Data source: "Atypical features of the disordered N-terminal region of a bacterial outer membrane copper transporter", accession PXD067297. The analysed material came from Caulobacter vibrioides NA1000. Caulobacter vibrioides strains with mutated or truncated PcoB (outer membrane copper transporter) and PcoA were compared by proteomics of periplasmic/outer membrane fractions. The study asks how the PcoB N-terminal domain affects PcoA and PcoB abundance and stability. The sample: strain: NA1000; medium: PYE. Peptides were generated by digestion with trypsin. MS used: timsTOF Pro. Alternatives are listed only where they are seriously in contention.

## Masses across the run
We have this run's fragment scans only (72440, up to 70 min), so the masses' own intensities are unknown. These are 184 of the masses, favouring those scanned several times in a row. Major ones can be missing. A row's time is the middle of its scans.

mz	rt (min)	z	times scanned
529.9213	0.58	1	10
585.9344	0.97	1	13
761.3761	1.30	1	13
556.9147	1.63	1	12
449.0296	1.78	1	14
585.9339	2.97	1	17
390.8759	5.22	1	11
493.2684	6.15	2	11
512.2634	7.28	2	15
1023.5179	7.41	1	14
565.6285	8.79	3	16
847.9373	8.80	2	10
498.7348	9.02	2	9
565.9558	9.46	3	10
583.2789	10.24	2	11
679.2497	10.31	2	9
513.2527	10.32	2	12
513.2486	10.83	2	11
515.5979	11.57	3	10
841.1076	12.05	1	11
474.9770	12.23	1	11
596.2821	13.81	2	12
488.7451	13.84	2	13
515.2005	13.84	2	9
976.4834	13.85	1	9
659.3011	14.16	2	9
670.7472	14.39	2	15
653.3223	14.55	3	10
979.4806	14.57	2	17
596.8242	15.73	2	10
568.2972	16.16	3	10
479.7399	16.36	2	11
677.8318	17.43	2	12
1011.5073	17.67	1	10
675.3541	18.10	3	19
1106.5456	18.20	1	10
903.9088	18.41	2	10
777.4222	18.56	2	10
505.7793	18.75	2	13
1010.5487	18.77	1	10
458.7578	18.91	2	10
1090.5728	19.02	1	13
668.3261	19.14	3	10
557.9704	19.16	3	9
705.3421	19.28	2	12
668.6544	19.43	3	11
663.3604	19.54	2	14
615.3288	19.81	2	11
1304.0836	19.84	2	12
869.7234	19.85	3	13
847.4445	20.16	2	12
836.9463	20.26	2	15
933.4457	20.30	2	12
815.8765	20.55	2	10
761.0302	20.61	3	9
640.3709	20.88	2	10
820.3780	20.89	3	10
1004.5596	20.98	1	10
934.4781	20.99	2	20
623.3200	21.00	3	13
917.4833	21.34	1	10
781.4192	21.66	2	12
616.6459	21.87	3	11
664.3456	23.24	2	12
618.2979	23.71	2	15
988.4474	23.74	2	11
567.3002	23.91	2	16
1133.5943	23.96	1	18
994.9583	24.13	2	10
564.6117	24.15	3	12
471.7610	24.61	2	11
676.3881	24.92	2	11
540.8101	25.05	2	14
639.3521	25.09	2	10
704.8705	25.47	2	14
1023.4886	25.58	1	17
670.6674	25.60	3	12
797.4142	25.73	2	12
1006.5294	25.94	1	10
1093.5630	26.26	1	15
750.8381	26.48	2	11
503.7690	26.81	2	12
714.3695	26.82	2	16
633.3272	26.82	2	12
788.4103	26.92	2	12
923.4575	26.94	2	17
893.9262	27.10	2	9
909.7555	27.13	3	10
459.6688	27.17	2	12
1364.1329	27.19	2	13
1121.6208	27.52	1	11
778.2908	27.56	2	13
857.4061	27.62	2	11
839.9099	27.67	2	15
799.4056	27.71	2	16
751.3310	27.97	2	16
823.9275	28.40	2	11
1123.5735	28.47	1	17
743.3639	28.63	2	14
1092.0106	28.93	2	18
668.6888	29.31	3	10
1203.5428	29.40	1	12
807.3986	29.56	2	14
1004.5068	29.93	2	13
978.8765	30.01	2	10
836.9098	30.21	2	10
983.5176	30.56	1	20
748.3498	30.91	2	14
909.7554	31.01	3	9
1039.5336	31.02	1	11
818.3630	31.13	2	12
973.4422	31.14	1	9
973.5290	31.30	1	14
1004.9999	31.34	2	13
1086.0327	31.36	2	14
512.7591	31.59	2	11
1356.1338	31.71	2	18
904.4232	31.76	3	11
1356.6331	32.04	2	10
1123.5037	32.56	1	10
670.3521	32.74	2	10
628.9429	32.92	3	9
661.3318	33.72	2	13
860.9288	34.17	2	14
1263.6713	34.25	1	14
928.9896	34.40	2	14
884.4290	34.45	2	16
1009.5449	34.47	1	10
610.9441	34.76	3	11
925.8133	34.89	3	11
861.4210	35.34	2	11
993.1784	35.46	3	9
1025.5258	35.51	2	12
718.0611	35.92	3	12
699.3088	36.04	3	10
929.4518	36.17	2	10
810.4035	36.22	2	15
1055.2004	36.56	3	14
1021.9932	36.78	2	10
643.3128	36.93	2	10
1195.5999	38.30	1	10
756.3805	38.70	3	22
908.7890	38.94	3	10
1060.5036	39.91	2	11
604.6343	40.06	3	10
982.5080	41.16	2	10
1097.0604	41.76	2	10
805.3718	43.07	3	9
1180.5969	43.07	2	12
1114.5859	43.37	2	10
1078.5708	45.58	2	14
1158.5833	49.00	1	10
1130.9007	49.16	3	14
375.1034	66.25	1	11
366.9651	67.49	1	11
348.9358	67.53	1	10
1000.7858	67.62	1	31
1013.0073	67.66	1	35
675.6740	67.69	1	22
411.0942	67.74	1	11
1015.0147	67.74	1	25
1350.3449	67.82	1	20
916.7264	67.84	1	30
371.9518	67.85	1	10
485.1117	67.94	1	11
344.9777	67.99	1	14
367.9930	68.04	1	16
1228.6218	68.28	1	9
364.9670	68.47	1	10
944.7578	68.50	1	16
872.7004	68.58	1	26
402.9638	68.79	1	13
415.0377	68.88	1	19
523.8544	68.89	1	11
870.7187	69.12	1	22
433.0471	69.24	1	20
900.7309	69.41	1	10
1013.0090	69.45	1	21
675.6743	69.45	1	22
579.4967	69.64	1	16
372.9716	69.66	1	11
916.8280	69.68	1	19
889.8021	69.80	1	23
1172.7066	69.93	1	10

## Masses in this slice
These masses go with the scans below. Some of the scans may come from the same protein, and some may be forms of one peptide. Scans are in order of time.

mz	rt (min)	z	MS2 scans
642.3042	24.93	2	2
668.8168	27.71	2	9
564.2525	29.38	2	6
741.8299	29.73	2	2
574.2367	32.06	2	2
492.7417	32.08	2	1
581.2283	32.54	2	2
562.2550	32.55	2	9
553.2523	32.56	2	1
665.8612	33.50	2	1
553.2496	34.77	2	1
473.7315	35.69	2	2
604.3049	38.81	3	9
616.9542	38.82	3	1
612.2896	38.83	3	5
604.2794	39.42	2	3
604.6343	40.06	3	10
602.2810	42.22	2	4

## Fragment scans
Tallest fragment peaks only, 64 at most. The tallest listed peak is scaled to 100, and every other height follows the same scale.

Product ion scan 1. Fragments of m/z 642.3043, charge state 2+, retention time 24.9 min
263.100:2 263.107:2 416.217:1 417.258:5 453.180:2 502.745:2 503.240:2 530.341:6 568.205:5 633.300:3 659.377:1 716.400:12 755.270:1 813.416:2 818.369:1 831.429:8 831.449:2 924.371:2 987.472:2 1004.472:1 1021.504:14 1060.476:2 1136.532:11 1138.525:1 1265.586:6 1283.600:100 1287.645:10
Assignment: FDW[Trp->Kynurenin]DGEIGGKR - probable
Marked peaks:
263.100 2 b2
263.107 2 unknown
416.217 1 y8^2
417.258 5 y4
453.180 2 b3
502.745 2 y9-NH3^2
503.240 2 unknown
530.341 6 y5
568.205 5 b4
633.300 3 prec-H2O^2
659.377 1 y6
716.400 12 y7
755.270 1 unknown
813.416 2 y8-H2O
818.369 1 unknown
831.429 8 y8
831.449 2 unknown
924.371 2 b8
987.472 2 unknown
1004.472 1 y9-NH3
1021.504 14 y9
1060.476 2 unknown
1136.532 11 y10
1138.525 1 unknown
1265.586 6 unknown
1283.600 100 prec
1287.645 10 unknown

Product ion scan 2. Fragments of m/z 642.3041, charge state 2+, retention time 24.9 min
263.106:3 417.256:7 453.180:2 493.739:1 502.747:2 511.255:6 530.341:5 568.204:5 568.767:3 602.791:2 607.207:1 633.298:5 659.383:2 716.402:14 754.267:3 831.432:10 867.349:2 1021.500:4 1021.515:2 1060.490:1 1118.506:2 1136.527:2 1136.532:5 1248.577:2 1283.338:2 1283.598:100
Same precursor as scan 1 and at about the same time. Recurring here: scan 1's b4, y4, y5, y6, y7, y8, y9 and y10.
Assignment: FDW[Trp->Kynurenin]DGEIGGKR - probable
Marked peaks:
263.106 3 unknown
417.256 7 y4
453.180 2 b3
493.739 1 unknown
502.747 2 y9-NH3^2
511.255 6 y9^2
530.341 5 y5
568.204 5 b4
568.767 3 y10^2
602.791 2 unknown
607.207 1 unknown
633.298 5 prec-H2O^2
659.383 2 y6
716.402 14 y7
754.267 3 b6
831.432 10 y8
867.349 2 b7
1021.500 4 y9
1021.515 2 unknown
1060.490 1 unknown
1118.506 2 unknown
1136.527 2 unknown
1136.532 5 y10
1248.577 2 unknown
1283.338 2 unknown
1283.598 100 prec

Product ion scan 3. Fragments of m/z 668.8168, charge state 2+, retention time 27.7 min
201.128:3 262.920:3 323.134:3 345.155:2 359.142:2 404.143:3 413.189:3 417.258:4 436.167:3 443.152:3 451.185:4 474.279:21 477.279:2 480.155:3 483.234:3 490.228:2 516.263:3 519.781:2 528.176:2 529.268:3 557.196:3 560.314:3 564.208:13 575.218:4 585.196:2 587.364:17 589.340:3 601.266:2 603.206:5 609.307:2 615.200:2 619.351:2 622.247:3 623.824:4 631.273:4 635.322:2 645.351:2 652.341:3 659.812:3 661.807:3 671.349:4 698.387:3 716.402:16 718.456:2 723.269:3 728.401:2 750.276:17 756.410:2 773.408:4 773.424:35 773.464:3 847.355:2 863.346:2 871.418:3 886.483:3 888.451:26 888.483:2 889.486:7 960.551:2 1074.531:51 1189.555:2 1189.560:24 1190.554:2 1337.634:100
Assignment: FDWDGEIGGK[Carbamidomethyl]R - likely
Marked peaks:
201.128 3 unknown
262.920 3 unknown
323.134 3 unknown
345.155 2 unknown
359.142 2 unknown
404.143 3 unknown
413.189 3 unknown
417.258 4 y3
436.167 3 unknown
443.152 3 unknown
451.185 4 unknown
474.279 21 y4
477.279 2 unknown
480.155 3 unknown
483.234 3 unknown
490.228 2 unknown
516.263 3 unknown
519.781 2 unknown
528.176 2 unknown
529.268 3 unknown
557.196 3 unknown
560.314 3 unknown
564.208 13 b4
575.218 4 unknown
585.196 2 unknown
587.364 17 y5
589.340 3 unknown
601.266 2 unknown
603.206 5 unknown
609.307 2 unknown
615.200 2 unknown
619.351 2 unknown
622.247 3 unknown
623.824 4 unknown
631.273 4 unknown
635.322 2 unknown
645.351 2 unknown
652.341 3 unknown
659.812 3 prec-H2O^2
661.807 3 unknown
671.349 4 unknown
698.387 3 y6-H2O
716.402 16 y6
718.456 2 unknown
723.269 3 unknown
728.401 2 unknown
750.276 17 b6
756.410 2 unknown
773.408 4 unknown
773.424 35 y7
773.464 3 unknown
847.355 2 unknown
863.346 2 b7
871.418 3 y8-NH3
886.483 3 unknown
888.451 26 y8
888.483 2 unknown
889.486 7 unknown
960.551 2 unknown
1074.531 51 y9
1189.555 2 unknown
1189.560 24 y10
1190.554 2 y10+i
1337.634 100 unknown

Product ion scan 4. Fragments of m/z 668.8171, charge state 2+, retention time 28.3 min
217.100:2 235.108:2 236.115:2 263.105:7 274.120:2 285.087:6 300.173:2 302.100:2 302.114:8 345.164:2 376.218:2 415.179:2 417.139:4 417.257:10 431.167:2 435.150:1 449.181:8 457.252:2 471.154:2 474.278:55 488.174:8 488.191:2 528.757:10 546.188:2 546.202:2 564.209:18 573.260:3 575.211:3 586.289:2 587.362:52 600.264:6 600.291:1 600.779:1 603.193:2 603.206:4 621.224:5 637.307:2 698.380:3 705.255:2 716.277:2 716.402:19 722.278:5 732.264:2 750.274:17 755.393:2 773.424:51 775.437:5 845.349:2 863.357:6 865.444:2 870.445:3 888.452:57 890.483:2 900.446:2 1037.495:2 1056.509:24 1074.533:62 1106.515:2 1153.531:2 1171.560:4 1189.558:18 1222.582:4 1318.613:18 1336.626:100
Relative to scan 1, the neutral mass is about 53.03 Da heavier. Recurring here: scan 1's b2. Shifted by that mass: that scan's b4 to 621.224 (b5 here), y9 to 1074.533, y10 to 1189.558.
Assignment: FDWDGEIGGK[Carbamidomethyl]R - likely
Marked peaks:
217.100 2 unknown
235.108 2 a2
236.115 2 unknown
263.105 7 b2
274.120 2 int DW-CO
285.087 6 unknown
300.173 2 unknown
302.100 2 int DGE
302.114 8 int DW
345.164 2 unknown
376.218 2 unknown
415.179 2 int DGEI
417.139 4 int DWD
417.257 10 y3
431.167 2 b3-H2O
435.150 1 unknown
449.181 8 b3
457.252 2 y4-NH3
471.154 2 unknown
474.278 55 y4
488.174 8 int WDGE
488.191 2 unknown
528.757 10 unknown
546.188 2 unknown
546.202 2 b4-H2O
564.209 18 b4
573.260 3 unknown
575.211 3 unknown
586.289 2 unknown
587.362 52 y5
600.264 6 unknown
600.291 1 unknown
600.779 1 unknown
603.193 2 unknown
603.206 4 unknown
621.224 5 b5
637.307 2 unknown
698.380 3 unknown
705.255 2 unknown
716.277 2 unknown
716.402 19 y6
722.278 5 a6
732.264 2 b6-H2O
750.274 17 b6
755.393 2 unknown
773.424 51 y7
775.437 5 unknown
845.349 2 b7-H2O
863.357 6 b7
865.444 2 unknown
870.445 3 y8-H2O
888.452 57 y8
890.483 2 unknown
900.446 2 unknown
1037.495 2 unknown
1056.509 24 unknown
1074.533 62 y9
1106.515 2 unknown
1153.531 2 unknown
1171.560 4 unknown
1189.558 18 y10
1222.582 4 unknown
1318.613 18 unknown
1336.626 100 prec

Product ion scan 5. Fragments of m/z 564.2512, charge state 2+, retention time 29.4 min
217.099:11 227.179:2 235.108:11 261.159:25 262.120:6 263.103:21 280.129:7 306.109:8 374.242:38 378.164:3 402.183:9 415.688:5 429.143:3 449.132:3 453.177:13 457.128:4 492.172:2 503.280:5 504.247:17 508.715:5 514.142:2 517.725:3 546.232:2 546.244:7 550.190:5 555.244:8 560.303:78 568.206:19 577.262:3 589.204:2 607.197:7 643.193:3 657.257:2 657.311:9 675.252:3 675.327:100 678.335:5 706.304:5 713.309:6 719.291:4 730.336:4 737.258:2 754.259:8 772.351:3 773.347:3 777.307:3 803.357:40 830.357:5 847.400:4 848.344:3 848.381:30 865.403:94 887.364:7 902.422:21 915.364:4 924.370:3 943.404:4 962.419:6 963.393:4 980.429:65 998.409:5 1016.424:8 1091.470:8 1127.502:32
Relative to scan 2, the neutral mass is about 156.11 Da lighter. The peaks in common include scan 2's b3, b4 and b6. Moved by the same mass: scan 2's y5 to 374.242 (y4 here), y6 to 503.280 (y5 here), y7 to 560.303 (y6 here), y8 to 675.327 (y7 here), y9 to 865.403 (y8 here).
Assignment: FDW[Trp->Kynurenin]DGEIGGK - probable
Marked peaks:
217.099 11 unknown
227.179 2 unknown
235.108 11 a2
261.159 25 y3
262.120 6 unknown
263.103 21 b2
280.129 7 unknown
306.109 8 int DW[Trp->Kynurenin]
374.242 38 y4
378.164 3 unknown
402.183 9 unknown
415.688 5 unknown
429.143 3 unknown
449.132 3 unknown
453.177 13 b3
457.128 4 unknown
492.172 2 int W[Trp->Kynurenin]DGE
503.280 5 y5
504.247 17 unknown
508.715 5 unknown
514.142 2 unknown
517.725 3 unknown
546.232 2 unknown
546.244 7 unknown
550.190 5 b4-H2O
555.244 8 prec-H2O^2
560.303 78 y6
568.206 19 b4
577.262 3 unknown
589.204 2 unknown
607.197 7 unknown
643.193 3 unknown
657.257 2 unknown
657.311 9 y7-H2O
675.252 3 unknown
675.327 100 y7
678.335 5 unknown
706.304 5 unknown
713.309 6 unknown
719.291 4 unknown
730.336 4 unknown
737.258 2 unknown
754.259 8 b6
772.351 3 unknown
773.347 3 unknown
777.307 3 unknown
803.357 40 unknown
830.357 5 unknown
847.400 4 y8-H2O
848.344 3 unknown
848.381 30 y8-NH3
865.403 94 y8
887.364 7 unknown
902.422 21 unknown
915.364 4 unknown
924.370 3 b8
943.404 4 unknown
962.419 6 y9-H2O
963.393 4 b9-H2O
980.429 65 y9
998.409 5 unknown
1016.424 8 unknown
1091.470 8 unknown
1127.502 32 prec

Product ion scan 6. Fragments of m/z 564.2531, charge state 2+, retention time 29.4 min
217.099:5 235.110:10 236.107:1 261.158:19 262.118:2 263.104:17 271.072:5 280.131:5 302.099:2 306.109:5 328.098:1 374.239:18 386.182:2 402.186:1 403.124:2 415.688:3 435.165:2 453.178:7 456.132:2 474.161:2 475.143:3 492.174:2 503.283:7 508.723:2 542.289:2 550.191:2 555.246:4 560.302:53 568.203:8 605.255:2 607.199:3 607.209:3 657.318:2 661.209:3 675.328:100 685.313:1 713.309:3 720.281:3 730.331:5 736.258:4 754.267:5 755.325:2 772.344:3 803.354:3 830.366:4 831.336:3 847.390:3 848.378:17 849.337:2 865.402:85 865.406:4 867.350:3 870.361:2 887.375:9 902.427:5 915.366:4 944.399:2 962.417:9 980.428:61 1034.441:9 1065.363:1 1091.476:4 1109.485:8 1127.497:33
Same precursor as scan 5 and at about the same time. Shared peaks include that scan's b6, y3, y4, y5, y6, y7, y8 and y9.
Assignment: FDW[Trp->Kynurenin]DGEIGGK - probable
Marked peaks:
217.099 5 unknown
235.110 10 a2
236.107 1 unknown
261.158 19 y3
262.118 2 unknown
263.104 17 b2
271.072 5 unknown
280.131 5 unknown
302.099 2 int DGE
306.109 5 int DW[Trp->Kynurenin]
328.098 1 unknown
374.239 18 y4
386.182 2 unknown
402.186 1 unknown
403.124 2 unknown
415.688 3 unknown
435.165 2 b3-H2O
453.178 7 b3
456.132 2 unknown
474.161 2 unknown
475.143 3 unknown
492.174 2 int W[Trp->Kynurenin]DGE
503.283 7 y5
508.723 2 unknown
542.289 2 y6-H2O
550.191 2 b4-H2O
555.246 4 prec-H2O^2
560.302 53 y6
568.203 8 b4
605.255 2 unknown
607.199 3 unknown
607.209 3 b5-H2O
657.318 2 y7-H2O
661.209 3 unknown
675.328 100 y7
685.313 1 unknown
713.309 3 unknown
720.281 3 unknown
730.331 5 unknown
736.258 4 b6-H2O
754.267 5 b6
755.325 2 unknown
772.344 3 unknown
803.354 3 unknown
830.366 4 unknown
831.336 3 unknown
847.390 3 y8-H2O
848.378 17 y8-NH3
849.337 2 b7-H2O
865.402 85 unknown
865.406 4 y8
867.350 3 b7
870.361 2 unknown
887.375 9 unknown
902.427 5 unknown
915.366 4 unknown
944.399 2 unknown
962.417 9 y9-H2O
980.428 61 y9
1034.441 9 unknown
1065.363 1 unknown
1091.476 4 unknown
1109.485 8 unknown
1127.497 33 prec

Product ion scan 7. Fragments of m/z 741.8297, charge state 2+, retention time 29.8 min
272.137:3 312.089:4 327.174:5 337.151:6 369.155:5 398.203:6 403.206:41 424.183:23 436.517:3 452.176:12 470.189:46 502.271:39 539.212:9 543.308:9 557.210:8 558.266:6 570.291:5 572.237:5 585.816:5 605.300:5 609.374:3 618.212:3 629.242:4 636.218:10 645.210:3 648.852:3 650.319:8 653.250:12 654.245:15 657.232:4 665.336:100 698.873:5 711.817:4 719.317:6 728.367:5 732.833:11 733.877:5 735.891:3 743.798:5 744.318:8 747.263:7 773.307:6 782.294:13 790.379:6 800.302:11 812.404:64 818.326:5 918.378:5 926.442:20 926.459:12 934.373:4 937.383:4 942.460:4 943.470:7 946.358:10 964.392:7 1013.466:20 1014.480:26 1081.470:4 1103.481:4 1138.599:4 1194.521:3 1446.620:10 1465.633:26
Assignment: SGD[Dehydrated]LDSNFYVNNR - possible or S[Dehydrated]GDLDSNFYVNNR - unlikely or SGDLD[Dehydrated]SNFYVNNR - unlikely
Marked peaks (first sequence):
272.137 3 y2-NH3
312.089 4 unknown
327.174 5 unknown
337.151 6 b4-H2O
369.155 5 unknown
398.203 6 unknown
403.206 41 y3
424.183 23 unknown
436.517 3 unknown
452.176 12 b5-H2O
470.189 46 b5
502.271 39 y4
539.212 9 b6-H2O
543.308 9 unknown
557.210 8 b6
558.266 6 unknown
570.291 5 unknown
572.237 5 unknown
585.816 5 unknown
605.300 5 unknown
609.374 3 unknown
618.212 3 unknown
629.242 4 unknown
636.218 10 unknown
645.210 3 unknown
648.852 3 unknown
650.319 8 unknown
653.250 12 b7-H2O
654.245 15 b7-NH3
657.232 4 unknown
665.336 100 y5
698.873 5 unknown
711.817 4 unknown
719.317 6 unknown
728.367 5 unknown
732.833 11 prec-H2O^2
733.877 5 unknown
735.891 3 unknown
743.798 5 unknown
744.318 8 unknown
747.263 7 unknown
773.307 6 unknown
782.294 13 unknown
790.379 6 unknown
800.302 11 unknown
812.404 64 y6
818.326 5 b8
918.378 5 unknown
926.442 20 y7
926.459 12 unknown
934.373 4 unknown
937.383 4 unknown
942.460 4 unknown
943.470 7 unknown
946.358 10 unknown
964.392 7 unknown
1013.466 20 y8
1014.480 26 unknown
1081.470 4 unknown
1103.481 4 unknown
1138.599 4 unknown
1194.521 3 b11
1446.620 10 unknown
1465.633 26 unknown

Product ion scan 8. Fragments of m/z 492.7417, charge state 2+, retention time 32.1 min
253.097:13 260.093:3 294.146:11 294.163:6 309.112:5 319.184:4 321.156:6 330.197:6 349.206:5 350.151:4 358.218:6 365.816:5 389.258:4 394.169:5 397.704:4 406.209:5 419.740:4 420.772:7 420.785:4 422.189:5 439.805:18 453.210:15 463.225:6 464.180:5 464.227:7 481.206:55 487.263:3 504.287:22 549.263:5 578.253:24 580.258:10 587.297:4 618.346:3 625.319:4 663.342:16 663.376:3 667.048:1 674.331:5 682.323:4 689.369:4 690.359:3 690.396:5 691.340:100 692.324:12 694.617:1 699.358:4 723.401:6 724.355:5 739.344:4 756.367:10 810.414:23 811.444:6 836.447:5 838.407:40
Assignment: DLDHPIFQ - probable
Marked peaks:
253.097 13 unknown
260.093 3 unknown
294.146 11 y2
294.163 6 unknown
309.112 5 unknown
319.184 4 unknown
321.156 6 unknown
330.197 6 unknown
349.206 5 unknown
350.151 4 unknown
358.218 6 unknown
365.816 5 unknown
389.258 4 unknown
394.169 5 unknown
397.704 4 unknown
406.209 5 unknown
419.740 4 unknown
420.772 7 unknown
420.785 4 unknown
422.189 5 unknown
439.805 18 unknown
453.210 15 a4
463.225 6 unknown
464.180 5 unknown
464.227 7 unknown
481.206 55 b4
487.263 3 y4-NH3
504.287 22 y4
549.263 5 unknown
578.253 24 b5
580.258 10 unknown
587.297 4 unknown
618.346 3 unknown
625.319 4 unknown
663.342 16 a6
663.376 3 unknown
667.048 1 unknown
674.331 5 unknown
682.323 4 unknown
689.369 4 unknown
690.359 3 unknown
690.396 5 unknown
691.340 100 b6
692.324 12 unknown
694.617 1 unknown
699.358 4 unknown
723.401 6 unknown
724.355 5 unknown
739.344 4 y6-NH3
756.367 10 y6
810.414 23 a7
811.444 6 unknown
836.447 5 unknown
838.407 40 b7

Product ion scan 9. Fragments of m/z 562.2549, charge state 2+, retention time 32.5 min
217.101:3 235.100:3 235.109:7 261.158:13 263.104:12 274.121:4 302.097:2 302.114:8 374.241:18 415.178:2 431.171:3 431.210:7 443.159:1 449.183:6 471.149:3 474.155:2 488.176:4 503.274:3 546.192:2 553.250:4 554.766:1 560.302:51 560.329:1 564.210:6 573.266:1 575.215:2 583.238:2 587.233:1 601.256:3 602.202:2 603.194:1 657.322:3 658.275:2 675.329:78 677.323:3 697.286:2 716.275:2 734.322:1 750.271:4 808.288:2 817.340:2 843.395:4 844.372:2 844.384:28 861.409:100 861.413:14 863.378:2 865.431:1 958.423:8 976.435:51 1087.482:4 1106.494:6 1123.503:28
Relative to scan 5, this peptide measures about 3.99 Da lighter. The peaks in common include that scan's b2, y3, y4, y5, y6 and y7. Moved by the same mass: that scan's b3 to 449.183, b4 to 564.210, b6 to 750.271, y8 to 861.409, y9 to 976.435.
Assignment: FDWDGEIGGK - confident
Marked peaks:
217.101 3 unknown
235.100 3 unknown
235.109 7 a2
261.158 13 y3
263.104 12 b2
274.121 4 int DW-CO
302.097 2 int DGE
302.114 8 int DW
374.241 18 y4
415.178 2 unknown
431.171 3 b3-H2O
431.210 7 y8^2
443.159 1 unknown
449.183 6 b3
471.149 3 unknown
474.155 2 unknown
488.176 4 int WDGE
503.274 3 y5
546.192 2 b4-H2O
553.250 4 prec-H2O^2
554.766 1 unknown
560.302 51 y6
560.329 1 unknown
564.210 6 b4
573.266 1 unknown
575.215 2 unknown
583.238 2 unknown
587.233 1 unknown
601.256 3 unknown
602.202 2 unknown
603.194 1 unknown
657.322 3 y7-H2O
658.275 2 unknown
675.329 78 y7
677.323 3 unknown
697.286 2 unknown
716.275 2 unknown
734.322 1 unknown
750.271 4 b6
808.288 2 unknown
817.340 2 unknown
843.395 4 y8-H2O
844.372 2 unknown
844.384 28 y8-NH3
861.409 100 y8
861.413 14 unknown
863.378 2 unknown
865.431 1 unknown
958.423 8 y9-H2O
976.435 51 y9
1087.482 4 unknown
1106.494 6 unknown
1123.503 28 prec

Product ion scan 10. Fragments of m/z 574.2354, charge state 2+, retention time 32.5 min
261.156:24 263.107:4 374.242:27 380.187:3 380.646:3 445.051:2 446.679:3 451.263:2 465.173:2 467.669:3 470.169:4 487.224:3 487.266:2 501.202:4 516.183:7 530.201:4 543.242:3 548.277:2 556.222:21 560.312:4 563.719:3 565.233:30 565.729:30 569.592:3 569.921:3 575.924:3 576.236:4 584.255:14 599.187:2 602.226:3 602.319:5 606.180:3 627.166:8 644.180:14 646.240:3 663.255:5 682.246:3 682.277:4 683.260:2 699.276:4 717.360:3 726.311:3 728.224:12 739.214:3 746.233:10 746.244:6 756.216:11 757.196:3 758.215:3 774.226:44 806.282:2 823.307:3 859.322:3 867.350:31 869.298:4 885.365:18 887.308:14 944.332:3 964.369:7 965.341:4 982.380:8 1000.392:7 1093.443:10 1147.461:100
Relative to scan 9, this peptide measures about 23.96 Da heavier. Recurring here: that scan's b2, y3, y4 and y6. Moved by the same mass: scan 9's b6 to 774.226, y7 to 699.276, y8 to 885.365, y9 to 1000.392.
Assignment: FDWDGEIGGK, carrying an aluminium ion in place of three protons (+23.958 Da) at an undetermined site - probable
Marked peaks:
261.156 24 y3
263.107 4 b2
374.242 27 y4
380.187 3 unknown
380.646 3 unknown
445.051 2 unknown
446.679 3 unknown
451.263 2 unknown
465.173 2 unknown
467.669 3 unknown
470.169 4 unknown
487.224 3 unknown
487.266 2 unknown
501.202 4 unknown
516.183 7 unknown
530.201 4 unknown
543.242 3 unknown
548.277 2 unknown
556.222 21 unknown
560.312 4 y6
563.719 3 unknown
565.233 30 prec-H2O^2
565.729 30 prec-NH3^2
569.592 3 unknown
569.921 3 unknown
575.924 3 unknown
576.236 4 unknown
584.255 14 unknown
599.187 2 unknown
602.226 3 unknown
602.319 5 unknown
606.180 3 unknown
627.166 8 b5-H2O
644.180 14 unknown
646.240 3 unknown
663.255 5 unknown
682.246 3 unknown
682.277 4 unknown
683.260 2 unknown
699.276 4 y7
717.360 3 unknown
726.311 3 unknown
728.224 12 unknown
739.214 3 unknown
746.233 10 a6
746.244 6 unknown
756.216 11 b6-H2O
757.196 3 unknown
758.215 3 unknown
774.226 44 b6
806.282 2 unknown
823.307 3 unknown
859.322 3 a7
867.350 31 y8-H2O
869.298 4 b7-H2O
885.365 18 y8
887.308 14 b7
944.332 3 b8
964.369 7 unknown
965.341 4 unknown
982.380 8 y9-H2O
1000.392 7 y9
1093.443 10 unknown
1147.461 100 prec

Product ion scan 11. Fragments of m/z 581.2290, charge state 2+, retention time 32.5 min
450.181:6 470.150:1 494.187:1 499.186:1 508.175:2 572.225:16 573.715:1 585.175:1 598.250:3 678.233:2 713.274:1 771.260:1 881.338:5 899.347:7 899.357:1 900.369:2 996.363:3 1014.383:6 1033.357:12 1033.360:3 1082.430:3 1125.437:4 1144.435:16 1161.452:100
Assignment: FDWDGEIGGK with a calcium ion in place of two protons (+37.947 Da) (unlocalised) - possible
Marked peaks:
450.181 6 y8^2
470.150 1 unknown
494.187 1 unknown
499.186 1 y9-NH3^2
508.175 2 unknown
572.225 16 prec-H2O^2
573.715 1 unknown
585.175 1 unknown
598.250 3 y6
678.233 2 unknown
713.274 1 y7
771.260 1 unknown
881.338 5 y8-H2O
899.347 7 unknown
899.357 1 y8
900.369 2 unknown
996.363 3 y9-H2O
1014.383 6 y9
1033.357 12 unknown
1033.360 3 unknown
1082.430 3 unknown
1125.437 4 unknown
1144.435 16 unknown
1161.452 100 prec

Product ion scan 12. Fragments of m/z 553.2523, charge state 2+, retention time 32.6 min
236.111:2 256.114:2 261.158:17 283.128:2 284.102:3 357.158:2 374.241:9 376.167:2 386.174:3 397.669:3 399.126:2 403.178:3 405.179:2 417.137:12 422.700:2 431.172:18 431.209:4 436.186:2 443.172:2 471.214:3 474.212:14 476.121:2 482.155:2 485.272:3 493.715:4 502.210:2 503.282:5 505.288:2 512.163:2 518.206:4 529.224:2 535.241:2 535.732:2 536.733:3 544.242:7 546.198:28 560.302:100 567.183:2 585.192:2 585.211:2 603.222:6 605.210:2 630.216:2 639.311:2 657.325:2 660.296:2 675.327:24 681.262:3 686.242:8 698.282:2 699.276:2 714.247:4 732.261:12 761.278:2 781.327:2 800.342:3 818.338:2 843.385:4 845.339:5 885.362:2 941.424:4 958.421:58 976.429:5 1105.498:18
Against scan 9, this peptide measures about 18.01 Da lighter. Recurring here: scan 9's y3, y4, y5, y6, y7 and y8^2. Shifted by that mass: that scan's b3 to 431.172, b4 to 546.198, b6 to 732.261, y9 to 958.421.
Assignment: FD[Dehydrated]WDGEIGGK - probable
Marked peaks:
236.111 2 unknown
256.114 2 unknown
261.158 17 y3
283.128 2 unknown
284.102 3 int D[Dehydrated]W
357.158 2 unknown
374.241 9 y4
376.167 2 unknown
386.174 3 unknown
397.669 3 unknown
399.126 2 int D[Dehydrated]WD
403.178 3 a3
405.179 2 unknown
417.137 12 unknown
422.700 2 y8-NH3^2
431.172 18 b3
431.209 4 y8^2
436.186 2 unknown
443.172 2 unknown
471.214 3 unknown
474.212 14 unknown
476.121 2 unknown
482.155 2 unknown
485.272 3 y5-H2O
493.715 4 unknown
502.210 2 unknown
503.282 5 y5
505.288 2 unknown
512.163 2 unknown
518.206 4 a4
529.224 2 unknown
535.241 2 unknown
535.732 2 unknown
536.733 3 unknown
544.242 7 prec-H2O^2
546.198 28 b4
560.302 100 y6
567.183 2 unknown
585.192 2 unknown
585.211 2 b5-H2O
603.222 6 b5
605.210 2 unknown
630.216 2 unknown
639.311 2 unknown
657.325 2 y7-H2O
660.296 2 unknown
675.327 24 y7
681.262 3 unknown
686.242 8 unknown
698.282 2 unknown
699.276 2 unknown
714.247 4 b6-H2O
732.261 12 b6
761.278 2 unknown
781.327 2 unknown
800.342 3 unknown
818.338 2 unknown
843.385 4 y8-H2O
845.339 5 b7
885.362 2 unknown
941.424 4 unknown
958.421 58 y9
976.429 5 unknown
1105.498 18 prec

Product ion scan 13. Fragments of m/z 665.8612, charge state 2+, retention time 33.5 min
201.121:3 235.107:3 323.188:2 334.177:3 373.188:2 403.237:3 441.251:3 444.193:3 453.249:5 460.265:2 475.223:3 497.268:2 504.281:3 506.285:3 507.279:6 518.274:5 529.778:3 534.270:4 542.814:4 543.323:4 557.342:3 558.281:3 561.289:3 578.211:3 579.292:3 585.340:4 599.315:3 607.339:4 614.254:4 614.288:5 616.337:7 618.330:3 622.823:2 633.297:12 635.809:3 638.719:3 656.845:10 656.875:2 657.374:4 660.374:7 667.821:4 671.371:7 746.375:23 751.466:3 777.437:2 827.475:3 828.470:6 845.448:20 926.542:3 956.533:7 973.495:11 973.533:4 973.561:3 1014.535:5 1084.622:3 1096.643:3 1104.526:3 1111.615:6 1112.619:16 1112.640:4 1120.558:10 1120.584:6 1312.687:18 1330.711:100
Assignment: PIFQVIDQQSR - confident
Marked peaks:
201.121 3 unknown
235.107 3 unknown
323.188 2 unknown
334.177 3 unknown
373.188 2 y3-NH3
403.237 3 unknown
441.251 3 unknown
444.193 3 unknown
453.249 5 unknown
460.265 2 unknown
475.223 3 unknown
497.268 2 unknown
504.281 3 unknown
506.285 3 unknown
507.279 6 unknown
518.274 5 y4
529.778 3 unknown
534.270 4 unknown
542.814 4 unknown
543.323 4 unknown
557.342 3 a5
558.281 3 unknown
561.289 3 unknown
578.211 3 unknown
579.292 3 unknown
585.340 4 b5
599.315 3 unknown
607.339 4 unknown
614.254 4 unknown
614.288 5 unknown
616.337 7 unknown
618.330 3 unknown
622.823 2 unknown
633.297 12 y5
635.809 3 unknown
638.719 3 unknown
656.845 10 prec-H2O^2
656.875 2 unknown
657.374 4 unknown
660.374 7 unknown
667.821 4 unknown
671.371 7 unknown
746.375 23 y6
751.466 3 unknown
777.437 2 unknown
827.475 3 unknown
828.470 6 unknown
845.448 20 y7
926.542 3 unknown
956.533 7 unknown
973.495 11 y8
973.533 4 unknown
973.561 3 unknown
1014.535 5 unknown
1084.622 3 unknown
1096.643 3 unknown
1104.526 3 unknown
1111.615 6 unknown
1112.619 16 unknown
1112.640 4 unknown
1120.558 10 unknown
1120.584 6 y9
1312.687 18 unknown
1330.711 100 prec

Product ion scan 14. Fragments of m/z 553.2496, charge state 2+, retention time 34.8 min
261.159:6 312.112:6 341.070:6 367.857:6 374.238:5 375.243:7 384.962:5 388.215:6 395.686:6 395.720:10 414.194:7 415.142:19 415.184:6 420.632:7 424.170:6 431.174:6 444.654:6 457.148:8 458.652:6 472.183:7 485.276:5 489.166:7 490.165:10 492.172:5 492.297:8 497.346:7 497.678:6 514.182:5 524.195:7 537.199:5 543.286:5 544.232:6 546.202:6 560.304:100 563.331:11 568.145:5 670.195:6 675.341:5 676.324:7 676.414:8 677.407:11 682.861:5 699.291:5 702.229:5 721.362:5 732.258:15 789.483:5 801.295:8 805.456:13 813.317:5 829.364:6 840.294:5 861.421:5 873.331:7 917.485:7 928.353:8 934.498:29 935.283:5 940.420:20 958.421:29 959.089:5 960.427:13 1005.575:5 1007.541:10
The same precursor as scan 12, but 2 min later. The peaks in common include scan 12's b3, b4, b6, y3, y4, y6, y7 and y9.
Assignment: FD[Dehydrated]WDGEIGGK - probable
Marked peaks:
261.159 6 y3
312.112 6 unknown
341.070 6 unknown
367.857 6 unknown
374.238 5 y4
375.243 7 unknown
384.962 5 unknown
388.215 6 unknown
395.686 6 unknown
395.720 10 unknown
414.194 7 unknown
415.142 19 unknown
415.184 6 int DGEI
420.632 7 unknown
424.170 6 unknown
431.174 6 b3
444.654 6 unknown
457.148 8 unknown
458.652 6 unknown
472.183 7 unknown
485.276 5 y5-H2O
489.166 7 unknown
490.165 10 unknown
492.172 5 unknown
492.297 8 unknown
497.346 7 unknown
497.678 6 unknown
514.182 5 unknown
524.195 7 unknown
537.199 5 unknown
543.286 5 y6-NH3
544.232 6 unknown
546.202 6 b4
560.304 100 y6
563.331 11 unknown
568.145 5 unknown
670.195 6 unknown
675.341 5 y7
676.324 7 unknown
676.414 8 unknown
677.407 11 unknown
682.861 5 unknown
699.291 5 unknown
702.229 5 unknown
721.362 5 unknown
732.258 15 b6
789.483 5 unknown
801.295 8 unknown
805.456 13 unknown
813.317 5 unknown
829.364 6 unknown
840.294 5 unknown
861.421 5 y8
873.331 7 unknown
917.485 7 unknown
928.353 8 unknown
934.498 29 unknown
935.283 5 unknown
940.420 20 y9-H2O
958.421 29 y9
959.089 5 unknown
960.427 13 unknown
1005.575 5 unknown
1007.541 10 unknown

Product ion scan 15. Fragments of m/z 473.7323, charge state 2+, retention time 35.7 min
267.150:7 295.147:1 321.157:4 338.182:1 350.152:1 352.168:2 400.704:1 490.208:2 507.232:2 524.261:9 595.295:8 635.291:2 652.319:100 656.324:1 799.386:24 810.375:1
Assignment: FFGAWYR - confident
Marked peaks:
267.150 7 a2
295.147 1 b2
321.157 4 y2-NH3
338.182 1 y2
350.152 1 int WY
352.168 2 b3
400.704 1 unknown
490.208 2 unknown
507.232 2 y3-NH3
524.261 9 y3
595.295 8 y4
635.291 2 y5-NH3
652.319 100 y5
656.324 1 unknown
799.386 24 y6
810.375 1 unknown

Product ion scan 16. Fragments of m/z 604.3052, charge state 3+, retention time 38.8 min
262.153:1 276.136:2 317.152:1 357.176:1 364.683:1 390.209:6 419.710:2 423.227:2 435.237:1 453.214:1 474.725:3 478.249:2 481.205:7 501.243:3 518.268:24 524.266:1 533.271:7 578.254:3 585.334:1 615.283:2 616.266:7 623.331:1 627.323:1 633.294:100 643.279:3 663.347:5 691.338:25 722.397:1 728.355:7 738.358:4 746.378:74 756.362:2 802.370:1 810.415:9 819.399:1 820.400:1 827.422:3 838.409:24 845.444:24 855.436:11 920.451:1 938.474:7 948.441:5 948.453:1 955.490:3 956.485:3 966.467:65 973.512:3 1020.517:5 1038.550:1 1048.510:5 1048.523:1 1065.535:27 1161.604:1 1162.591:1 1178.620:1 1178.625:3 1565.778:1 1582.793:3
Relative to scan 13, the neutral mass is about 480.19 Da heavier. Shared peaks include scan 13's y4, y5, y6, y7 and y8. Moved by the same mass: that scan's b5 to 1065.535 (b9 here).
Assignment: DLDHPIFQVIDQQSR - confident
Marked peaks:
262.153 1 y2
276.136 2 int FQ
317.152 1 y5^2
357.176 1 int IDQ
364.683 1 unknown
390.209 6 y3
419.710 2 b7^2
423.227 2 y7^2
435.237 1 unknown
453.214 1 unknown
474.725 3 unknown
478.249 2 y8-H2O^2
481.205 7 b4
501.243 3 y4-NH3
518.268 24 y4
524.266 1 b9-H2O^2
533.271 7 b9^2
578.254 3 b5
585.334 1 unknown
615.283 2 y5-H2O
616.266 7 y5-NH3
623.331 1 unknown
627.323 1 unknown
633.294 100 y5
643.279 3 unknown
663.347 5 a6
691.338 25 b6
722.397 1 unknown
728.355 7 unknown
738.358 4 unknown
746.378 74 y6
756.362 2 unknown
802.370 1 unknown
810.415 9 a7
819.399 1 unknown
820.400 1 b7-H2O
827.422 3 unknown
838.409 24 b7
845.444 24 y7
855.436 11 unknown
920.451 1 unknown
938.474 7 a8
948.441 5 unknown
948.453 1 b8-H2O
955.490 3 y8-H2O
956.485 3 y8-NH3
966.467 65 b8
973.512 3 y8
1020.517 5 unknown
1038.550 1 unknown
1048.510 5 b9-NH3
1048.523 1 unknown
1065.535 27 b9
1161.604 1 unknown
1162.591 1 unknown
1178.620 1 b10
1178.625 3 unknown
1565.778 1 y13-NH3
1582.793 3 y13

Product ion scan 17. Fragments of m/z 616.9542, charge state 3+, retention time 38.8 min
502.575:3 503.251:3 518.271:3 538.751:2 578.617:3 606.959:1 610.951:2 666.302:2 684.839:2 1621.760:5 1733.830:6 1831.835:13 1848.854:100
Assignment: unidentified

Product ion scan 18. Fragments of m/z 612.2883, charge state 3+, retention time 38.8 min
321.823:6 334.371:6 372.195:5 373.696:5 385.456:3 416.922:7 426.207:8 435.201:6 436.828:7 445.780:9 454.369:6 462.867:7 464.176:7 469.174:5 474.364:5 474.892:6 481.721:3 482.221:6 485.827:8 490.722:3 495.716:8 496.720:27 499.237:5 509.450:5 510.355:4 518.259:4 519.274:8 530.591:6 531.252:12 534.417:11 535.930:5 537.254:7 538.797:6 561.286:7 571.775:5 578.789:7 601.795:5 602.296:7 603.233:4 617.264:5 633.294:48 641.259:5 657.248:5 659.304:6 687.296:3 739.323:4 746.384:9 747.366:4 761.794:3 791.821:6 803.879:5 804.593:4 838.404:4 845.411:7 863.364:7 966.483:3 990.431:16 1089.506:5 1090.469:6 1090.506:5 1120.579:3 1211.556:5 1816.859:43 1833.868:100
Assignment: DLDHPIFQVIDQQSR + an aluminium ion in place of three protons (+23.958 Da) (site open) - unlikely
Marked peaks:
321.823 6 unknown
334.371 6 unknown
372.195 5 y3-H2O
373.696 5 y6^2
385.456 3 unknown
416.922 7 unknown
426.207 8 unknown
435.201 6 unknown
436.828 7 unknown
445.780 9 unknown
454.369 6 unknown
462.867 7 unknown
464.176 7 unknown
469.174 5 unknown
474.364 5 unknown
474.892 6 unknown
481.721 3 unknown
482.221 6 unknown
485.827 8 unknown
490.722 3 unknown
495.716 8 b8^2
496.720 27 unknown
499.237 5 unknown
509.450 5 unknown
510.355 4 unknown
518.259 4 y4
519.274 8 unknown
530.591 6 unknown
531.252 12 unknown
534.417 11 unknown
535.930 5 unknown
537.254 7 unknown
538.797 6 unknown
561.286 7 unknown
571.775 5 unknown
578.789 7 unknown
601.795 5 b10^2
602.296 7 b10^2+i
603.233 4 unknown
617.264 5 unknown
633.294 48 y5
641.259 5 unknown
657.248 5 unknown
659.304 6 b11^2
687.296 3 unknown
739.323 4 unknown
746.384 9 y6
747.366 4 unknown
761.794 3 unknown
791.821 6 unknown
803.879 5 y13^2
804.593 4 unknown
838.404 4 unknown
845.411 7 unknown
863.364 7 unknown
966.483 3 unknown
990.431 16 b8
1089.506 5 b9
1090.469 6 unknown
1090.506 5 b9+i
1120.579 3 y9
1211.556 5 unknown
1816.859 43 unknown
1833.868 100 unknown

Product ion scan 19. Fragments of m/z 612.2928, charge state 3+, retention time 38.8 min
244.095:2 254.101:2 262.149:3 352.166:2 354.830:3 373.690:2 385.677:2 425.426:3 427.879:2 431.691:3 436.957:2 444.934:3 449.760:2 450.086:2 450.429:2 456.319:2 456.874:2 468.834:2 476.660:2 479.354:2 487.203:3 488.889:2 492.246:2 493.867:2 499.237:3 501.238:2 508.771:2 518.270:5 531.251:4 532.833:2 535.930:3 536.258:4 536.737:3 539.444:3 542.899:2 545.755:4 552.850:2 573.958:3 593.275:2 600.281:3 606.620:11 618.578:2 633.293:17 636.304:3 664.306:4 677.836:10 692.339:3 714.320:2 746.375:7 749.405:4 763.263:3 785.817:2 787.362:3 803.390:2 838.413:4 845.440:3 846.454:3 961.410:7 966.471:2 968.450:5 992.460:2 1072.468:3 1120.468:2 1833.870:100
Compared with scan 16, this peptide measures about 23.96 Da heavier. The peaks in common include scan 16's b7, b8, y2 and y4.
Assignment: DLDHPIFQVIDQQSR with an aluminium ion in place of three protons (+23.958 Da) (unlocalised) - probable
Marked peaks:
244.095 2 unknown
254.101 2 unknown
262.149 3 y2
352.166 2 unknown
354.830 3 unknown
373.690 2 unknown
385.677 2 y6^2
425.426 3 unknown
427.879 2 unknown
431.691 3 unknown
436.957 2 unknown
444.934 3 unknown
449.760 2 unknown
450.086 2 unknown
450.429 2 unknown
456.319 2 unknown
456.874 2 unknown
468.834 2 unknown
476.660 2 unknown
479.354 2 unknown
487.203 3 unknown
488.889 2 unknown
492.246 2 unknown
493.867 2 unknown
499.237 3 y8^2
501.238 2 y4-NH3
508.771 2 unknown
518.270 5 y4
531.251 4 unknown
532.833 2 unknown
535.930 3 unknown
536.258 4 y13^3
536.737 3 unknown
539.444 3 unknown
542.899 2 unknown
545.755 4 unknown
552.850 2 unknown
573.958 3 unknown
593.275 2 unknown
600.281 3 unknown
606.620 11 prec-NH3^3
618.578 2 unknown
633.293 17 unknown
636.304 3 unknown
664.306 4 unknown
677.836 10 y11^2
692.339 3 unknown
714.320 2 b12-H2O^2
746.375 7 y12^2
749.405 4 unknown
763.263 3 unknown
785.817 2 unknown
787.362 3 b13^2
803.390 2 unknown
838.413 4 b7
845.440 3 unknown
846.454 3 unknown
961.410 7 unknown
966.471 2 b8
968.450 5 unknown
992.460 2 unknown
1072.468 3 unknown
1120.468 2 unknown
1833.870 100 unknown

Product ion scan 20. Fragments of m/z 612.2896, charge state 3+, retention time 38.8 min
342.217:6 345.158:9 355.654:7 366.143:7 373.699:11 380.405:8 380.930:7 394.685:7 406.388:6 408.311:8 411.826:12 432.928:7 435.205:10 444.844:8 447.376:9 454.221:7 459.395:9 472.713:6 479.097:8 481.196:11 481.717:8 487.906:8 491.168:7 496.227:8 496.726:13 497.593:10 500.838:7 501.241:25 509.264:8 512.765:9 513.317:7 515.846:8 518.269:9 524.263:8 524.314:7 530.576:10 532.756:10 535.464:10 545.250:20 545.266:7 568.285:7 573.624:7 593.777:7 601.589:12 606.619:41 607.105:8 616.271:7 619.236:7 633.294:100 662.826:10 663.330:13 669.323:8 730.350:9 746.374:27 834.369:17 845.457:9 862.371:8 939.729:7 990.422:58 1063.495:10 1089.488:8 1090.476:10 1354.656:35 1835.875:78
Assignment: no confident match

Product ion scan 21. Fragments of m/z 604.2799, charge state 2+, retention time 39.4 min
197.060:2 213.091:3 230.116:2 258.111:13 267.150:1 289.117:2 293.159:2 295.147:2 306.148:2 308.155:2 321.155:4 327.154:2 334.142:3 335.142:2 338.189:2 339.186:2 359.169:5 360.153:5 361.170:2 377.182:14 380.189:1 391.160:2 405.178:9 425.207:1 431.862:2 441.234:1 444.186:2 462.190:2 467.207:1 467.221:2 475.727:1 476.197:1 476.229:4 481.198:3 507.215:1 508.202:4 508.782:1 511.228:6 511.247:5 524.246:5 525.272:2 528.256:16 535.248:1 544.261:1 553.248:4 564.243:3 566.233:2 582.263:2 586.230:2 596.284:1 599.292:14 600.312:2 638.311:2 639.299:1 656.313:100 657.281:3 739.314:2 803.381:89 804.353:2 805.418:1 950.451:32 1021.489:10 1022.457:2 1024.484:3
Assignment: ADAFFGAW[Trp->Kynurenin]YR - probable
Marked peaks:
197.060 2 unknown
213.091 3 unknown
230.116 2 a3
258.111 13 b3
267.150 1 unknown
289.117 2 unknown
293.159 2 unknown
295.147 2 unknown
306.148 2 unknown
308.155 2 unknown
321.155 4 y2-NH3
327.154 2 unknown
334.142 3 unknown
335.142 2 unknown
338.189 2 unknown
339.186 2 unknown
359.169 5 unknown
360.153 5 unknown
361.170 2 unknown
377.182 14 a4
380.189 1 unknown
391.160 2 unknown
405.178 9 b4
425.207 1 unknown
431.862 2 unknown
441.234 1 unknown
444.186 2 unknown
462.190 2 unknown
467.207 1 unknown
467.221 2 unknown
475.727 1 y7^2
476.197 1 unknown
476.229 4 unknown
481.198 3 unknown
507.215 1 unknown
508.202 4 unknown
508.782 1 unknown
511.228 6 y3-NH3
511.247 5 y8^2
524.246 5 unknown
525.272 2 unknown
528.256 16 y3
535.248 1 unknown
544.261 1 unknown
553.248 4 unknown
564.243 3 unknown
566.233 2 unknown
582.263 2 y4-NH3
586.230 2 unknown
596.284 1 unknown
599.292 14 y4
600.312 2 unknown
638.311 2 unknown
639.299 1 unknown
656.313 100 y5
657.281 3 unknown
739.314 2 unknown
803.381 89 y6
804.353 2 unknown
805.418 1 unknown
950.451 32 y7
1021.489 10 y8
1022.457 2 unknown
1024.484 3 unknown

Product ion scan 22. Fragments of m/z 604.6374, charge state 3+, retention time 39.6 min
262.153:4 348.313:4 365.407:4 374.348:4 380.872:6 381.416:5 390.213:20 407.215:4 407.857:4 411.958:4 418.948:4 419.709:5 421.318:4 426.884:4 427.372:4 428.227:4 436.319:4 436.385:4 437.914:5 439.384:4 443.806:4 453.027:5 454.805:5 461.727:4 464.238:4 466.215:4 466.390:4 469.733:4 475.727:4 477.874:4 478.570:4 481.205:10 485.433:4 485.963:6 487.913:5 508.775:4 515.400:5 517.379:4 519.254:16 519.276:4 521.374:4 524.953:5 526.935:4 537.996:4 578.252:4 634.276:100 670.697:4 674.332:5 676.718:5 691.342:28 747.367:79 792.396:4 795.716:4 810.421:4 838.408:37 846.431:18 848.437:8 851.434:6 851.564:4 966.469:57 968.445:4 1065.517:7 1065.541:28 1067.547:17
Compared with scan 16, the neutral mass is about 1.00 Da heavier. Recurring here: scan 16's b5, b6, b7, b7^2, b8, b9, y2 and y3. Shifted by that mass: that scan's y4 to 519.254, y5 to 634.276, y6 to 747.367, y7 to 846.431.
Assignment: DLDHPIFQVIDQ[Deamidated]QSR - probable
Marked peaks:
262.153 4 y2
348.313 4 unknown
365.407 4 unknown
374.348 4 unknown
380.872 6 unknown
381.416 5 unknown
390.213 20 y3
407.215 4 unknown
407.857 4 unknown
411.958 4 unknown
418.948 4 unknown
419.709 5 b7^2
421.318 4 unknown
426.884 4 unknown
427.372 4 unknown
428.227 4 unknown
436.319 4 unknown
436.385 4 unknown
437.914 5 unknown
439.384 4 unknown
443.806 4 unknown
453.027 5 unknown
454.805 5 unknown
461.727 4 unknown
464.238 4 unknown
466.215 4 unknown
466.390 4 unknown
469.733 4 unknown
475.727 4 unknown
477.874 4 unknown
478.570 4 unknown
481.205 10 b4
485.433 4 unknown
485.963 6 unknown
487.913 5 unknown
508.775 4 unknown
515.400 5 unknown
517.379 4 unknown
519.254 16 y4
519.276 4 unknown
521.374 4 unknown
524.953 5 unknown
526.935 4 unknown
537.996 4 unknown
578.252 4 b5
634.276 100 y5
670.697 4 unknown
674.332 5 unknown
676.718 5 unknown
691.342 28 b6
747.367 79 y6
792.396 4 y13^2
795.716 4 unknown
810.421 4 a7
838.408 37 b7
846.431 18 y7
848.437 8 unknown
851.434 6 unknown
851.564 4 unknown
966.469 57 b8
968.445 4 unknown
1065.517 7 unknown
1065.541 28 b9
1067.547 17 unknown

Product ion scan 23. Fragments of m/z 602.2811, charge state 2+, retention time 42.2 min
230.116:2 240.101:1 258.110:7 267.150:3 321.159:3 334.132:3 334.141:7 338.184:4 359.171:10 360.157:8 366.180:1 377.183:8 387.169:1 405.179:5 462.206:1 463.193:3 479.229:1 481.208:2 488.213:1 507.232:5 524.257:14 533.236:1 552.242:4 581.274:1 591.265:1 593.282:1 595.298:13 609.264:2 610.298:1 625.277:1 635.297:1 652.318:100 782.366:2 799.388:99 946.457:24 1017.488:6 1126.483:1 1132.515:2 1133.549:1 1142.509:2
Against scan 21, this peptide measures about 4.00 Da lighter. Recurring here: scan 21's b3 and b4. Moved by the same mass: that scan's y3 to 524.257, y4 to 595.298, y5 to 652.318, y6 to 799.388, y7 to 946.457.
Assignment: ADAFFGAWYR - confident
Marked peaks:
230.116 2 a3
240.101 1 b3-H2O
258.110 7 b3
267.150 3 unknown
321.159 3 y2-NH3
334.132 3 unknown
334.141 7 int DAF
338.184 4 y2
359.171 10 unknown
360.157 8 unknown
366.180 1 int AFF
377.183 8 a4
387.169 1 b4-H2O
405.179 5 b4
462.206 1 unknown
463.193 3 unknown
479.229 1 unknown
481.208 2 int DAFF
488.213 1 unknown
507.232 5 y3-NH3
524.257 14 y3
533.236 1 unknown
552.242 4 b5
581.274 1 a6
591.265 1 b6-H2O
593.282 1 prec-H2O^2
595.298 13 y4
609.264 2 b6
610.298 1 unknown
625.277 1 unknown
635.297 1 y5-NH3
652.318 100 y5
782.366 2 y6-NH3
799.388 99 y6
946.457 24 y7
1017.488 6 y8
1126.483 1 unknown
1132.515 2 y9
1133.549 1 unknown
1142.509 2 unknown

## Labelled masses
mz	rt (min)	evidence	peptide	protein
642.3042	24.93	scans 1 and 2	FDW[Trp->Kynurenin]DGEIGGKR	TonB dependent receptor (A0A0H3CDK2)
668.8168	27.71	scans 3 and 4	FDWDGEIGGK[Carbamidomethyl]R (uncertain)	TonB dependent receptor (A0A0H3CDK2), if the peptide is right
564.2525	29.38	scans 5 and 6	FDW[Trp->Kynurenin]DGEIGGK	TonB dependent receptor (A0A0H3CDK2)
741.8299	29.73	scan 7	SGD[Dehydrated]LDSNFYVNNR (site uncertain)	TonB dependent receptor (A0A0H3CDK2)
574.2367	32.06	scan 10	FDWDGEIGGK with an aluminium ion in place of three protons (+23.958 Da); the site is not settled	TonB dependent receptor (A0A0H3CDK2)
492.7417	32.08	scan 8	DLDHPIFQ	TonB dependent receptor (A0A0H3CDK2)
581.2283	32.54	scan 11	FDWDGEIGGK with a calcium ion in place of two protons (+37.947 Da); the site is not settled (only a guess)	TonB dependent receptor (A0A0H3CDK2), if the peptide is right
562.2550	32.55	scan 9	FDWDGEIGGK	TonB dependent receptor (A0A0H3CDK2)
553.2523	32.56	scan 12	FD[Dehydrated]WDGEIGGK	TonB dependent receptor (A0A0H3CDK2)
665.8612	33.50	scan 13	PIFQVIDQQSR	TonB dependent receptor (A0A0H3CDK2)
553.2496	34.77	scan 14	FD[Dehydrated]WDGEIGGK	TonB dependent receptor (A0A0H3CDK2)
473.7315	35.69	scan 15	FFGAWYR	TonB dependent receptor (A0A0H3CDK2)
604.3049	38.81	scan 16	DLDHPIFQVIDQQSR	TonB dependent receptor (A0A0H3CDK2)
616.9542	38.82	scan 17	not assigned	-
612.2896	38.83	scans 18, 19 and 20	DLDHPIFQVIDQQSR, carrying an aluminium ion in place of three protons (+23.958 Da) at an undetermined site	TonB dependent receptor (A0A0H3CDK2)
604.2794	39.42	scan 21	ADAFFGAW[Trp->Kynurenin]YR	TonB dependent receptor (A0A0H3CDK2)
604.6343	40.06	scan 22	DLDHPIFQVIDQ[Deamidated]QSR	TonB dependent receptor (A0A0H3CDK2)
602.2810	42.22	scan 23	ADAFFGAWYR	TonB dependent receptor (A0A0H3CDK2)

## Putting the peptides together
- Scans 1, 2, 5, 6, 7, 8, 9, 10, 12, 13, 14, 15, 16, 19, 21, 22 and 23: 8 peptides of TonB dependent receptor (CCNA_03615, A0A0H3CDK2). These scans cover residues 318-332 and 340-373 of its 686 residues. Scans 3, 4, 11 and 18 may belong here too.